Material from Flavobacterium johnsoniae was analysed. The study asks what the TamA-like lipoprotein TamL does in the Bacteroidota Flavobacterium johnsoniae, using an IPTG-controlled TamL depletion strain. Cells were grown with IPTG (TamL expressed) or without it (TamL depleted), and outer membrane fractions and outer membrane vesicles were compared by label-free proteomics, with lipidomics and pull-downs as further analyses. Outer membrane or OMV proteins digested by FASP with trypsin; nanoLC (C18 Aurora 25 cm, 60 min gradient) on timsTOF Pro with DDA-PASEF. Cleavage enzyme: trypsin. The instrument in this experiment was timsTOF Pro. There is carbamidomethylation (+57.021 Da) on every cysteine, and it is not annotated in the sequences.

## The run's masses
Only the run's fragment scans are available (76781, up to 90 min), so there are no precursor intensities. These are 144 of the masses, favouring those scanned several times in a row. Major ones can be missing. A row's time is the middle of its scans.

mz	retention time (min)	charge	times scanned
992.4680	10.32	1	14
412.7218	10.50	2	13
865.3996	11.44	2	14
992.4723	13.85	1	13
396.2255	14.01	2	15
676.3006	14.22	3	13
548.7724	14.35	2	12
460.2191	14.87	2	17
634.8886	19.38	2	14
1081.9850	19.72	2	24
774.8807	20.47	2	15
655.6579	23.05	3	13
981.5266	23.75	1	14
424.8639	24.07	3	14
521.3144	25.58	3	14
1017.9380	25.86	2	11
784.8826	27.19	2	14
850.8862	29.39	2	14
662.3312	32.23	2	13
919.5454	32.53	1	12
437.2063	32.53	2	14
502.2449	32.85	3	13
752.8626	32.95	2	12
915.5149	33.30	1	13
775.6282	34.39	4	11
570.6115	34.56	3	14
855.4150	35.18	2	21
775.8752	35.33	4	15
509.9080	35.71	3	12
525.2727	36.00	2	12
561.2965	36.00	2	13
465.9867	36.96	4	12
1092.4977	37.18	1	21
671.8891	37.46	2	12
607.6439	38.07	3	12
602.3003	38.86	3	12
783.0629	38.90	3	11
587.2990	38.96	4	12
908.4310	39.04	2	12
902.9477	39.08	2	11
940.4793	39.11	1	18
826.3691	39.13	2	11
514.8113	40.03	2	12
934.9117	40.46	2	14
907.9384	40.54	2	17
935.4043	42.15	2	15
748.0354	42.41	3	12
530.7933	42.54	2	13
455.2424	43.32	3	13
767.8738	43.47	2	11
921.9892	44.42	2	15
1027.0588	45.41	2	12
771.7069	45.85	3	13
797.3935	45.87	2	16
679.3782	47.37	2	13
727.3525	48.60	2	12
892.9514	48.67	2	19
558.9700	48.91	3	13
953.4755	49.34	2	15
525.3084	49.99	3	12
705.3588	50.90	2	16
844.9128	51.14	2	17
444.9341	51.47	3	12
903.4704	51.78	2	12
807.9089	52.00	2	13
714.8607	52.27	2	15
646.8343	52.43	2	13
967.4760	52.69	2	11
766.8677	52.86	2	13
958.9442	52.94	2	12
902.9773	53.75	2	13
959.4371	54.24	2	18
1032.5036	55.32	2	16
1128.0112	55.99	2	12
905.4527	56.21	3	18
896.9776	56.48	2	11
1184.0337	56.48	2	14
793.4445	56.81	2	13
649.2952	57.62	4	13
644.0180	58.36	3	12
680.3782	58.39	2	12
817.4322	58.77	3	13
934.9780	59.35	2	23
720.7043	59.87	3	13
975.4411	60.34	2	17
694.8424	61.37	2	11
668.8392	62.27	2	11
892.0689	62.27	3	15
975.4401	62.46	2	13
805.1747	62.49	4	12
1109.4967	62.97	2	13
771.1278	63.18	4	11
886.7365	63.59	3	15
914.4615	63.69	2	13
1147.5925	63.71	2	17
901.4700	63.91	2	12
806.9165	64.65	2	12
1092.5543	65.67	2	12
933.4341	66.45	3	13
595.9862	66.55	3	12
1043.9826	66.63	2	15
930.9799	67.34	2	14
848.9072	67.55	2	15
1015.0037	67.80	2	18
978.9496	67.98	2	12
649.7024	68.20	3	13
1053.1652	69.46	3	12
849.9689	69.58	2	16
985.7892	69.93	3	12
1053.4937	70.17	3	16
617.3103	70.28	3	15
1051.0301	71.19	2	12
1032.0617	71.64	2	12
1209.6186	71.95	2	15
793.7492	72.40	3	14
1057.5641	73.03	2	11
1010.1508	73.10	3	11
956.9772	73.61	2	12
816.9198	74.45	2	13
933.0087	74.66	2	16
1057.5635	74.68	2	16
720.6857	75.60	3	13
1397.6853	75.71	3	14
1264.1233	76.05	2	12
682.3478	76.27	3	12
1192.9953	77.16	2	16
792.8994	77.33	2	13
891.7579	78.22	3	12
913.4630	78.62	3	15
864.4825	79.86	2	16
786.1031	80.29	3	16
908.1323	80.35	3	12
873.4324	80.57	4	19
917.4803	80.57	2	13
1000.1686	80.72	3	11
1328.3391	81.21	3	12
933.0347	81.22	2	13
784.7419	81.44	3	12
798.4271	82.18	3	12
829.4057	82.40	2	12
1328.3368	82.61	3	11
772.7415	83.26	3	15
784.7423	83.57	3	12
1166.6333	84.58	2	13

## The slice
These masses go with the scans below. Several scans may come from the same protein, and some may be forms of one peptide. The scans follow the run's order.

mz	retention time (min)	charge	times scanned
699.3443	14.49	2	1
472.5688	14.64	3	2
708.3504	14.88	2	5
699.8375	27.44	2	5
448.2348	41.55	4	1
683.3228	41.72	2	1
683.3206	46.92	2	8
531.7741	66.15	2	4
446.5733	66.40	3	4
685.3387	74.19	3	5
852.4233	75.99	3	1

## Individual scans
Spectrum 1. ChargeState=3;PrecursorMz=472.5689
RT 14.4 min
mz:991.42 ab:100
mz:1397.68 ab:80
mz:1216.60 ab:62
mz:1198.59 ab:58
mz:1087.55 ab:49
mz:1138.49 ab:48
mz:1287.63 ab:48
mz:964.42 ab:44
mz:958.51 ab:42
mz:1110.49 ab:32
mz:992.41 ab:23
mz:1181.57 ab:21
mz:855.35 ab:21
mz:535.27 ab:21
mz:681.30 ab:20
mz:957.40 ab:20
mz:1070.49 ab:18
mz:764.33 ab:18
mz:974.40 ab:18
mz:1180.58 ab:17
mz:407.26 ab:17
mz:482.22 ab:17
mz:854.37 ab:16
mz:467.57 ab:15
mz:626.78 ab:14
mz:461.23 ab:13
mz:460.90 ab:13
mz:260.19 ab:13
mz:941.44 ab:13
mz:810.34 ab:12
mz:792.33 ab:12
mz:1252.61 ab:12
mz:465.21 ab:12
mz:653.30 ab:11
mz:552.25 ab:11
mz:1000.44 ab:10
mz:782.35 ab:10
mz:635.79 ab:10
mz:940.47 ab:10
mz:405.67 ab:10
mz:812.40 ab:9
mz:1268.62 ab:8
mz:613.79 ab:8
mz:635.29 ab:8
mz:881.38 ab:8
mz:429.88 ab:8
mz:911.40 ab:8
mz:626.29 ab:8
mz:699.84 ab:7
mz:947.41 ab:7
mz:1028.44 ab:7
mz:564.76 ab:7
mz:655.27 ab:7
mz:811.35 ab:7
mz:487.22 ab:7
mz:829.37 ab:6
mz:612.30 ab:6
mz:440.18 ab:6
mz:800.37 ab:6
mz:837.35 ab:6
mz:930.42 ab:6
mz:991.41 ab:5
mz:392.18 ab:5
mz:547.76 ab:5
Hits:
1) QAEEEREHFLK: very strong, 99%
Matched peaks: [(260.19, "y_2"), (407.26, "y_3"), (958.51, "y_7"), (1087.55, "y_8"), (1216.60, "y_9"), (1287.63, "y_10"), (429.88, "y_10^3+"), (635.29, "b_10^2+"), (535.27, "y_8-H2O^2+"), (1198.59, "y_9-H2O"), (440.18, "b_4-H2O"), (854.37, "b_7-H2O"), (855.35, "b_7-NH3"), (991.42, "b_8-H2O"), (992.41, "b_8-NH3"), (1138.49, "b_9-H2O"), (626.29, "b_10-H2O^2+"), (626.78, "b_10-NH3^2+"), (552.25, "int. EREH"), (635.79, "b_10^2+ isotope")]

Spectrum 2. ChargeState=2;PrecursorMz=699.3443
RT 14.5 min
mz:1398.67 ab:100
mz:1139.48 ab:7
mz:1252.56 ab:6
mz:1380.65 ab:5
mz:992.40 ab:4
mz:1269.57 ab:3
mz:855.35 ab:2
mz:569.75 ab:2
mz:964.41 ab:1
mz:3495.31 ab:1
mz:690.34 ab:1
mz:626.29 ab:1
Hits:
1) QAEEE(-h2o)REHFLK: very weak, 5%
2) QAEEERE(-h2o)HFLK: very weak, 5%
3) QAE(-h2o)EEREHFLK: very weak, 5%
4) QAEE(-h2o)EREHFLK: very weak, 5%
5) something else: moderate, 80%
Same sequence; the site is what is uncertain.
Matched peaks for the first candidate: [(569.75, "b_9^2+"), (626.29, "b_10^2+"), (690.34, "p-H2O^2+")]

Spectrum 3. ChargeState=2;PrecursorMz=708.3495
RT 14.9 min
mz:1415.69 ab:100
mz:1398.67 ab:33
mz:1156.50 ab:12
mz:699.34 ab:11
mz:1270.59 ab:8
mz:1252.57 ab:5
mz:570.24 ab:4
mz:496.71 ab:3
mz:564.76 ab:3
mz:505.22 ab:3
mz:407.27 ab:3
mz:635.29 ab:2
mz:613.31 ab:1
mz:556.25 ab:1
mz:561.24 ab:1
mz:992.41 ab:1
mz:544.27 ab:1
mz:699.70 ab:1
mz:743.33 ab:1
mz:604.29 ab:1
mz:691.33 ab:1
Hits:
1) QAEEEREHFLK: very strong, 99%
Matched peaks: [(407.27, "y_3"), (544.27, "y_8^2+"), (743.33, "b_6"), (505.22, "b_8^2+"), (1156.50, "b_9"), (635.29, "b_10^2+"), (1270.59, "y_10-NH3"), (992.41, "b_8-NH3"), (496.71, "b_8-NH3^2+"), (570.24, "b_9-NH3^2+"), (1252.57, "b_10-NH3"), (699.34, "p-H2O^2+"), (1415.69, "p")]

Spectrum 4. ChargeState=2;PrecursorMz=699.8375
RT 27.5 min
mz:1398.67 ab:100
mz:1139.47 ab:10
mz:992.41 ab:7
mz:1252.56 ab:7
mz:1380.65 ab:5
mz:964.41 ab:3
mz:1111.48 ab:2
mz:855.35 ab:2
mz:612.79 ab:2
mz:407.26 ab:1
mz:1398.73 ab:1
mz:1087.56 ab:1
Hits:
1) (pyro)-QAEEEREHFLK: very strong, 99%
Matched peaks: [(407.26, "y_3"), (1087.56, "y_8"), (855.35, "b_7"), (992.41, "b_8"), (1139.47, "b_9"), (1252.56, "b_10"), (964.41, "a_8"), (1111.48, "a_9"), (1398.67, "p")]

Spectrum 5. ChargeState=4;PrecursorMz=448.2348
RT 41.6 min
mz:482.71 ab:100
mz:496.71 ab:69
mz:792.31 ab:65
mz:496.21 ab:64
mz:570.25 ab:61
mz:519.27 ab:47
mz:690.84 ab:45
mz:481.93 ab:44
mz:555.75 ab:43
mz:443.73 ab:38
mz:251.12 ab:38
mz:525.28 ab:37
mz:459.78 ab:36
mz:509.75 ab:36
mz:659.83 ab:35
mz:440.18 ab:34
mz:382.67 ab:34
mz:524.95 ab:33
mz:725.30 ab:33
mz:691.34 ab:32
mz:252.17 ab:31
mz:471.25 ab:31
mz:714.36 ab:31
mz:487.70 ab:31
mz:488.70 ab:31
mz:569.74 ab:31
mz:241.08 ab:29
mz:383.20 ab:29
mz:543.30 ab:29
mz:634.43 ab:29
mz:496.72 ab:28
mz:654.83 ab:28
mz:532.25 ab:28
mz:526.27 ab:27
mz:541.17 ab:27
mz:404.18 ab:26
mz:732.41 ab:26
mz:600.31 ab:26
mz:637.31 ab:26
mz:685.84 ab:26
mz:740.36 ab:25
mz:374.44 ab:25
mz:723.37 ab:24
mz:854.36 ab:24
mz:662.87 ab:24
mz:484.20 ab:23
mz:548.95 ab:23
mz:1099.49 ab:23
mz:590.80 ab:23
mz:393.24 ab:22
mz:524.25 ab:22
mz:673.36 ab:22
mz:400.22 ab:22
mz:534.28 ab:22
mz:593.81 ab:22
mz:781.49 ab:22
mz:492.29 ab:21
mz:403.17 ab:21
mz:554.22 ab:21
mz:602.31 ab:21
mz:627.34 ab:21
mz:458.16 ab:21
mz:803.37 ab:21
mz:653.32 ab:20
Hits:
1) QAEEEREHFLKVFK: weak, 60%
2) something else: weak, 40%
Matched peaks: [(634.43, "y_5"), (781.49, "y_6"), (459.78, "y_7^2+"), (440.18, "b_4-H2O"), (854.36, "b_7-H2O"), (496.21, "b_8-H2O^2+"), (496.71, "b_8-NH3^2+"), (570.25, "b_9-NH3^2+"), (740.36, "b_12-NH3^2+"), (443.73, "p-H2O^4+")]

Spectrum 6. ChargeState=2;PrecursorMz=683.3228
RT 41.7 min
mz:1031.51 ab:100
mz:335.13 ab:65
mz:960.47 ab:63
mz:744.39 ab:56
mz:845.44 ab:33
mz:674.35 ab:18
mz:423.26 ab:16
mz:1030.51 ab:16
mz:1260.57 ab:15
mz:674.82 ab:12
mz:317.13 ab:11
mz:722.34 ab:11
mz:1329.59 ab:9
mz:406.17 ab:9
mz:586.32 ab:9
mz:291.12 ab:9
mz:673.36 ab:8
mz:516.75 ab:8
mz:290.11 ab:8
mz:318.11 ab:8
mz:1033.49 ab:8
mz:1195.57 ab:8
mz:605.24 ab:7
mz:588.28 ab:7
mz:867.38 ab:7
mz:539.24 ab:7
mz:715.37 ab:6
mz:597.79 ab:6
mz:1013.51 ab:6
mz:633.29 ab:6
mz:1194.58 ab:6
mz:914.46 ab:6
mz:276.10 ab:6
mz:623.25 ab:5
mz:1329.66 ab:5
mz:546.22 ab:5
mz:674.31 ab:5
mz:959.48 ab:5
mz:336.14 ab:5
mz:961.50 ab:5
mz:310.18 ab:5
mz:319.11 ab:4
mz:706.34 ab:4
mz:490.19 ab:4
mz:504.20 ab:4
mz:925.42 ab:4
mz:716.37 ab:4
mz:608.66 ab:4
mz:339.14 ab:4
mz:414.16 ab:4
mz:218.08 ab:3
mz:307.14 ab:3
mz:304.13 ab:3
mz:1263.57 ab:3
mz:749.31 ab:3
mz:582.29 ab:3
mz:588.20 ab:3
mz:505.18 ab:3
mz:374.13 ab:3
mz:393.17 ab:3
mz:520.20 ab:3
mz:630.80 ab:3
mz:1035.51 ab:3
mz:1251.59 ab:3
Hits:
1) NGYAN(deam)TASYLYK: very strong, 99%
Matched peaks: [(310.18, "y_2"), (423.26, "y_3"), (586.32, "y_4"), (673.36, "y_5"), (744.39, "y_6"), (845.44, "y_7"), (960.47, "y_8"), (1031.51, "y_9"), (1194.58, "y_10"), (597.79, "y_10^2+"), (1251.59, "y_11"), (335.13, "b_3"), (406.17, "b_4"), (1013.51, "y_9-H2O"), (317.13, "b_3-H2O"), (318.11, "b_3-NH3"), (307.14, "a_3"), (674.31, "p-H2O^2+"), (674.82, "p-NH3^2+")]

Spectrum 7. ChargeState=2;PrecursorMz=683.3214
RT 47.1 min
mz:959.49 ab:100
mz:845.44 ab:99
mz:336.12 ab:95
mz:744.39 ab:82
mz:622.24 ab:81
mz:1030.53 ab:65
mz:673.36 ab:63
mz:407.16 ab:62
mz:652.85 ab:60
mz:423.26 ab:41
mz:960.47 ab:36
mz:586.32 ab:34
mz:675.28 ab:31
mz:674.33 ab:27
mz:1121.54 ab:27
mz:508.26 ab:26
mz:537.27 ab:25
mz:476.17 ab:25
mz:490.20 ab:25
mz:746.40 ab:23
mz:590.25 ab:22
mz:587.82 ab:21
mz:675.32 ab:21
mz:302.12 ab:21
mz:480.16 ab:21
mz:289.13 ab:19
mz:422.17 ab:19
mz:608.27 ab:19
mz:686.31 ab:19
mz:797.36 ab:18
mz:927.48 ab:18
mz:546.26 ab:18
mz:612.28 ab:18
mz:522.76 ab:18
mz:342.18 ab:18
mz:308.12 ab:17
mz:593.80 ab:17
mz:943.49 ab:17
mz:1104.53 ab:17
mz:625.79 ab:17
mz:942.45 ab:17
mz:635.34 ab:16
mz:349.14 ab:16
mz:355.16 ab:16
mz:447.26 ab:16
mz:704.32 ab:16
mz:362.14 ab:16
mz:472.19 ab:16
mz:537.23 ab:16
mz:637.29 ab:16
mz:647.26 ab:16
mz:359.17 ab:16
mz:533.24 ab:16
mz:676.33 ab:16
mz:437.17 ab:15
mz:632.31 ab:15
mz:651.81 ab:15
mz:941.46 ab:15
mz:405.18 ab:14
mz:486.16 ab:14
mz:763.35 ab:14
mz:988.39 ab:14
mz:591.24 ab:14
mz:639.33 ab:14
The same precursor as scan 6, but 5 min later. A modification may sit on another residue here, which would move the fragments between the two sites. Recurring here: scan 6's y_3, y_4, y_5, y_6 and y_7.
Hits:
1) N(deam)GYANTASYLYK: very strong, 98%
Matched peaks: [(423.26, "y_3"), (586.32, "y_4"), (673.36, "y_5"), (744.39, "y_6"), (845.44, "y_7"), (959.49, "y_8"), (1030.53, "y_9"), (336.12, "b_3"), (407.16, "b_4"), (622.24, "b_6"), (941.46, "y_8-H2O"), (942.45, "y_8-NH3"), (675.28, "b_7-H2O")]

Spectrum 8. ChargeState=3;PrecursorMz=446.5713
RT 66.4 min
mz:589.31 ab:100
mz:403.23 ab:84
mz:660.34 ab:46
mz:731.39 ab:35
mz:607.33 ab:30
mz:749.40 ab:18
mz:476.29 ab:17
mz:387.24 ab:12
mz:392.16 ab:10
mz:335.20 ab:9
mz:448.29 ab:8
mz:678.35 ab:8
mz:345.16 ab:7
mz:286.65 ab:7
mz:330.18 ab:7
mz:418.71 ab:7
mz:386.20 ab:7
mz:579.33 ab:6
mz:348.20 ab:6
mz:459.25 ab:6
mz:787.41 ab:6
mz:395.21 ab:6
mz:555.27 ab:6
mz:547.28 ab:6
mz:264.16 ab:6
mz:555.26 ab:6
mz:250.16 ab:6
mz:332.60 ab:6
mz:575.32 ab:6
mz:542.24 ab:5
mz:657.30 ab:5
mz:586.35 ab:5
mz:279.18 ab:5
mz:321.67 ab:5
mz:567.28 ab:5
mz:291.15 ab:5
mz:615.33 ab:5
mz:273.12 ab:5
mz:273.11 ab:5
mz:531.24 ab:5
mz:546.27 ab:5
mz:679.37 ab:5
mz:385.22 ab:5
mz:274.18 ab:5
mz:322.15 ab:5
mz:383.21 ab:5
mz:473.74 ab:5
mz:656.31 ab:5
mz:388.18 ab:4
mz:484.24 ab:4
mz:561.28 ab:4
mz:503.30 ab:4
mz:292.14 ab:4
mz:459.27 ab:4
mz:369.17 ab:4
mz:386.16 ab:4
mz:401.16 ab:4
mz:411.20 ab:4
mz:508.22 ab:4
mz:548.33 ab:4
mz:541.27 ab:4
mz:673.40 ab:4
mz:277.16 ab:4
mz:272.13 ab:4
Hits:
1) KYLAMAAWLDR: very strong, 99%
Matched peaks: [(403.23, "y_3"), (589.31, "y_4"), (660.34, "y_5"), (731.39, "y_6"), (476.29, "b_4"), (607.33, "b_5"), (678.35, "b_6"), (749.40, "b_7"), (272.13, "y_2-H2O"), (273.12, "y_2-NH3"), (385.22, "y_3-H2O"), (386.20, "y_3-NH3"), (286.65, "y_4-NH3^2+"), (321.67, "y_5-H2O^2+"), (387.24, "b_3-H2O"), (459.27, "b_4-NH3"), (579.33, "a_5"), (345.16, "int. AMAA")]

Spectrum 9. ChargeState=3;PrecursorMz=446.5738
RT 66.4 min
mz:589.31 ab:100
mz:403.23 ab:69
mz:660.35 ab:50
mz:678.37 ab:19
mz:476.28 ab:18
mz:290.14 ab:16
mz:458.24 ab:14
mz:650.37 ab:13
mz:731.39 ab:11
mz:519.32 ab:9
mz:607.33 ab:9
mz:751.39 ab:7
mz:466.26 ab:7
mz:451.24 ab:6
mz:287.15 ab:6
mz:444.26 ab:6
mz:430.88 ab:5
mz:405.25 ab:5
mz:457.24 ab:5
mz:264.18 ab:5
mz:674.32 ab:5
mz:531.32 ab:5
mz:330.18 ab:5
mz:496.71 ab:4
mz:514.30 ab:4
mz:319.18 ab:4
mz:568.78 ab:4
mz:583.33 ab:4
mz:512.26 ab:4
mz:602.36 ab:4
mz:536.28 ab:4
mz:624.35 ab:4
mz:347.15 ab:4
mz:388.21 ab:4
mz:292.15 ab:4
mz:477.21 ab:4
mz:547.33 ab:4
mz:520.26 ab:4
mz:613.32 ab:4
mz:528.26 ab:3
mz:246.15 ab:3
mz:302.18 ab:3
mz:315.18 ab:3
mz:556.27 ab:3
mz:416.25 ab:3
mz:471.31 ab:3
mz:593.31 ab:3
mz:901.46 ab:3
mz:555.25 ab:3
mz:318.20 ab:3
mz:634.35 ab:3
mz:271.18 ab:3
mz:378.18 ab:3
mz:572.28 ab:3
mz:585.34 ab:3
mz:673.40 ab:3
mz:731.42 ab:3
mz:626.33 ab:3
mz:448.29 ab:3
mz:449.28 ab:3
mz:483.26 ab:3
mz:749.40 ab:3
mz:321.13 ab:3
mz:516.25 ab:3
The same precursor as scan 8 and at about the same time. Recurring here: that scan's b_4, b_5, b_6, b_7, y_3, y_4, y_5 and y_6.
Hits:
1) KYLAMAAWLDR: very strong, 99%
Matched peaks: [(290.14, "y_2"), (403.23, "y_3"), (589.31, "y_4"), (660.35, "y_5"), (731.39, "y_6"), (405.25, "b_3"), (476.28, "b_4"), (607.33, "b_5"), (678.37, "b_6"), (749.40, "b_7"), (572.28, "y_4-NH3"), (458.24, "y_8-H2O^2+"), (448.29, "a_4"), (650.37, "a_6")]

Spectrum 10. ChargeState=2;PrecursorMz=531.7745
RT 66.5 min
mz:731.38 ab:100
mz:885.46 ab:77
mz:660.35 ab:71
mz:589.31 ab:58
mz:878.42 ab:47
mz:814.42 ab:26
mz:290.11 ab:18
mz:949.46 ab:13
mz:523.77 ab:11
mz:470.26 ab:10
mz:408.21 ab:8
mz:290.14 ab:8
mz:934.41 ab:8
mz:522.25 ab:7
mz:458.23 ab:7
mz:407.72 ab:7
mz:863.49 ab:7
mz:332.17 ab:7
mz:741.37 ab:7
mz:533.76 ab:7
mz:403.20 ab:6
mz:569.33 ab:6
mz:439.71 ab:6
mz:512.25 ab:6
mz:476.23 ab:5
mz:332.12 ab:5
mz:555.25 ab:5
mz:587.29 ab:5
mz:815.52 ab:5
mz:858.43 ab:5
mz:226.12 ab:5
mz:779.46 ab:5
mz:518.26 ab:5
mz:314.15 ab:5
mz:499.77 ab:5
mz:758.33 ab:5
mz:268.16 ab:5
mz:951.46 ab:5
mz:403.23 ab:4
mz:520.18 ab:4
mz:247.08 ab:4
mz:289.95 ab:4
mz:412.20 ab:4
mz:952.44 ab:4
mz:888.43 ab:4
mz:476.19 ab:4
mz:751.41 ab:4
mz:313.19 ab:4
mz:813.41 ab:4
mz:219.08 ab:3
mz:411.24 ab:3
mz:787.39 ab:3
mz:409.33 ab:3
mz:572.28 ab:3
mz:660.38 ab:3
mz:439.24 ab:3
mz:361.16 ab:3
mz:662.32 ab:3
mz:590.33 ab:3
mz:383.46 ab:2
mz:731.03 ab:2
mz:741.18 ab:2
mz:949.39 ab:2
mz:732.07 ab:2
Compared with scan 8, this peptide measures about 275.16 Da lighter. Recurring here: that scan's y_3, y_4, y_5 and y_6. Moved by the same mass: scan 8's b_5 to 332.17 (b_3 here), b_6 to 403.20 (b_4 here).
Hits:
1) LAM(ox)AAWLDR: very strong, 99%
Matched peaks: [(403.23, "y_3"), (589.31, "y_4"), (660.35, "y_5"), (731.38, "y_6"), (878.42, "y_7"), (439.71, "y_7^2+"), (949.46, "y_8"), (332.17, "b_3"), (403.20, "b_4"), (888.43, "b_8"), (572.28, "y_4-NH3"), (814.42, "y_7-CH4SO"), (268.16, "b_3-CH4SO"), (314.15, "b_3-H2O"), (499.77, "p-CH4SO^2+"), (361.16, "int. AM(ox)AA")]

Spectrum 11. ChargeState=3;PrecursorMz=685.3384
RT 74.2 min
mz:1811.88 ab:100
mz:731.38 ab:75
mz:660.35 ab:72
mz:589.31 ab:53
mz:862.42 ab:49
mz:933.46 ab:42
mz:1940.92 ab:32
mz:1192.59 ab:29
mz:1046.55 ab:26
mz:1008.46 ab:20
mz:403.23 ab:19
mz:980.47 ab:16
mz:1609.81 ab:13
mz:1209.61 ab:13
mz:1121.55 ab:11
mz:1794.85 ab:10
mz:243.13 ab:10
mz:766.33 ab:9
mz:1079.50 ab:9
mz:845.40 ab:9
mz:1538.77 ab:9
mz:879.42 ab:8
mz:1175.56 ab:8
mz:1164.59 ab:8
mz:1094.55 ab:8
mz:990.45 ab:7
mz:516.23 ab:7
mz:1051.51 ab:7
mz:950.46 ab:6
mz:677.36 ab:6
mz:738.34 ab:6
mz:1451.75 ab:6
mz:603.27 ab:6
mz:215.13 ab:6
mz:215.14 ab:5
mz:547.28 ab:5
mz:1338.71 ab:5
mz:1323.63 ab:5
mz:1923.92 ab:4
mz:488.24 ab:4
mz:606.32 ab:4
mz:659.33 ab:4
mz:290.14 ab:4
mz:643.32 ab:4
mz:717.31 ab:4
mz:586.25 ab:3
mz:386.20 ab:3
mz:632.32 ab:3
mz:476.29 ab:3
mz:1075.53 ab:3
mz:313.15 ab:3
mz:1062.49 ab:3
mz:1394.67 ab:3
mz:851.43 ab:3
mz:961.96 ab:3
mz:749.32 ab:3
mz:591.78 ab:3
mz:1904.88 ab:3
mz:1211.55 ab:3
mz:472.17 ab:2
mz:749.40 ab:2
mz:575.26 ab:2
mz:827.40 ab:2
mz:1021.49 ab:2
Against scan 9, this peptide measures about 716.29 Da heavier. Recurring here: that scan's y_2, y_3, y_4, y_5 and y_6. Moved by the same mass: that scan's b_3 to 1121.55 (b_10 here), b_4 to 1192.59 (b_11 here), b_5 to 1323.63 (b_12 here), b_6 to 1394.67 (b_13 here).
Hits:
1) LESDASNKYLAMAAWLDR: very strong, 99%
Matched peaks: [(290.14, "y_2"), (403.23, "y_3"), (589.31, "y_4"), (660.35, "y_5"), (731.38, "y_6"), (862.42, "y_7"), (933.46, "y_8"), (1046.55, "y_9"), (1209.61, "y_10"), (1451.75, "y_12"), (1538.77, "y_13"), (1609.81, "y_14"), (1811.88, "y_16"), (1940.92, "y_17"), (243.13, "b_2"), (516.23, "b_5"), (717.31, "b_7"), (845.40, "b_8"), (1008.46, "b_9"), (1121.55, "b_10"), (1192.59, "b_11"), (1323.63, "b_12"), (1394.67, "b_13"), (386.20, "y_3-NH3"), (643.32, "y_5-NH3"), (1794.85, "y_16-NH3"), (961.96, "y_17-H2O^2+"), (827.40, "b_8-H2O"), (990.45, "b_9-H2O"), (1175.56, "b_11-NH3"), (215.14, "a_2"), (488.24, "a_5"), (980.47, "a_9"), (1164.59, "a_11"), (476.29, "int. KYLA")]

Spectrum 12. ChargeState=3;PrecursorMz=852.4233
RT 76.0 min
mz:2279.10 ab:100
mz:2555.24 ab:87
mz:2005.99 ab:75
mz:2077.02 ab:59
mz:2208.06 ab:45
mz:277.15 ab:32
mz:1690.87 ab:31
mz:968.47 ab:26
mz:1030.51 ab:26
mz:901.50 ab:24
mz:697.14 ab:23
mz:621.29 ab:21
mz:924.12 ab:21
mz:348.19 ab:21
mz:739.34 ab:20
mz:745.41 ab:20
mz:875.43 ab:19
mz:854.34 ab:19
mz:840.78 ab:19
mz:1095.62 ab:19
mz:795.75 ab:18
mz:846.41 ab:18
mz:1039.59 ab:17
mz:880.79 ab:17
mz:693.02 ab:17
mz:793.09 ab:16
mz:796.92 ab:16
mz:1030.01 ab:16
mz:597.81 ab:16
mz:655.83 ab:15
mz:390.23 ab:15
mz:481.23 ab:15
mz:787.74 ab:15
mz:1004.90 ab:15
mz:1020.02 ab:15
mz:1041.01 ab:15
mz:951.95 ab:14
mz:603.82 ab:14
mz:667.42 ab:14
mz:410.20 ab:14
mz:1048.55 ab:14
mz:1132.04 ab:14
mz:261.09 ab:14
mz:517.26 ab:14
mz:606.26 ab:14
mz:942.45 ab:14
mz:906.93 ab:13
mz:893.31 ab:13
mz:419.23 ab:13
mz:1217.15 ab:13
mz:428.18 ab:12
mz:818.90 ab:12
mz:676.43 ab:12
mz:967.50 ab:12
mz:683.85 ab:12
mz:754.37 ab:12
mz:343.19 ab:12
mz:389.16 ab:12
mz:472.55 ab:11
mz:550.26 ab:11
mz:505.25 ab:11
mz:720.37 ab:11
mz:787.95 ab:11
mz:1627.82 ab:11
Hits:
1) YLAMAAWLDRNGYANTASYLYK: weak, 60%
2) something else: weak, 40%
Matched peaks: [(1030.51, "y_9"), (2005.99, "y_17"), (2077.02, "y_18"), (2208.06, "y_19"), (2279.10, "y_20"), (277.15, "b_2"), (348.19, "b_3"), (550.26, "b_5"), (942.45, "y_8-NH3"), (1030.01, "y_18-H2O^2+"), (754.37, "b_13-H2O^2+"), (846.41, "p-H2O^3+"), (2555.24, "p")]

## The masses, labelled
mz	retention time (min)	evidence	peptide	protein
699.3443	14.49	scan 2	QAEEE(-h2o)REHFLK (only a guess)	Ferritin (A5FM49), if the peptide is right
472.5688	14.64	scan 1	QAEEEREHFLK	Ferritin (A5FM49)
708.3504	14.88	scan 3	QAEEEREHFLK	Ferritin (A5FM49)
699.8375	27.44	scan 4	(pyro)-QAEEEREHFLK	Ferritin (A5FM49)
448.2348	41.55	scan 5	QAEEEREHFLKVFK (uncertain)	Ferritin (A5FM49), if the peptide is right
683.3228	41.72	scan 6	NGYAN(deam)TASYLYK	Ferritin (A5FM49)
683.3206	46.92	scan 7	N(deam)GYANTASYLYK	Ferritin (A5FM49)
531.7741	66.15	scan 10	LAM(ox)AAWLDR	Ferritin (A5FM49)
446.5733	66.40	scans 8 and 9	KYLAMAAWLDR	Ferritin (A5FM49)
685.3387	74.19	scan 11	LESDASNKYLAMAAWLDR	Ferritin (A5FM49)
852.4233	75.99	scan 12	YLAMAAWLDRNGYANTASYLYK (uncertain)	Ferritin (A5FM49), if the peptide is right

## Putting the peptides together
- Scans 1, 3, 4, 6, 7, 8, 9, 10 and 11: 5 peptides of Ferritin (Fjoh_0690, A5FM49). These scans cover residues 25-65 of its 172 residues. Scans 2, 5 and 12 may belong here too.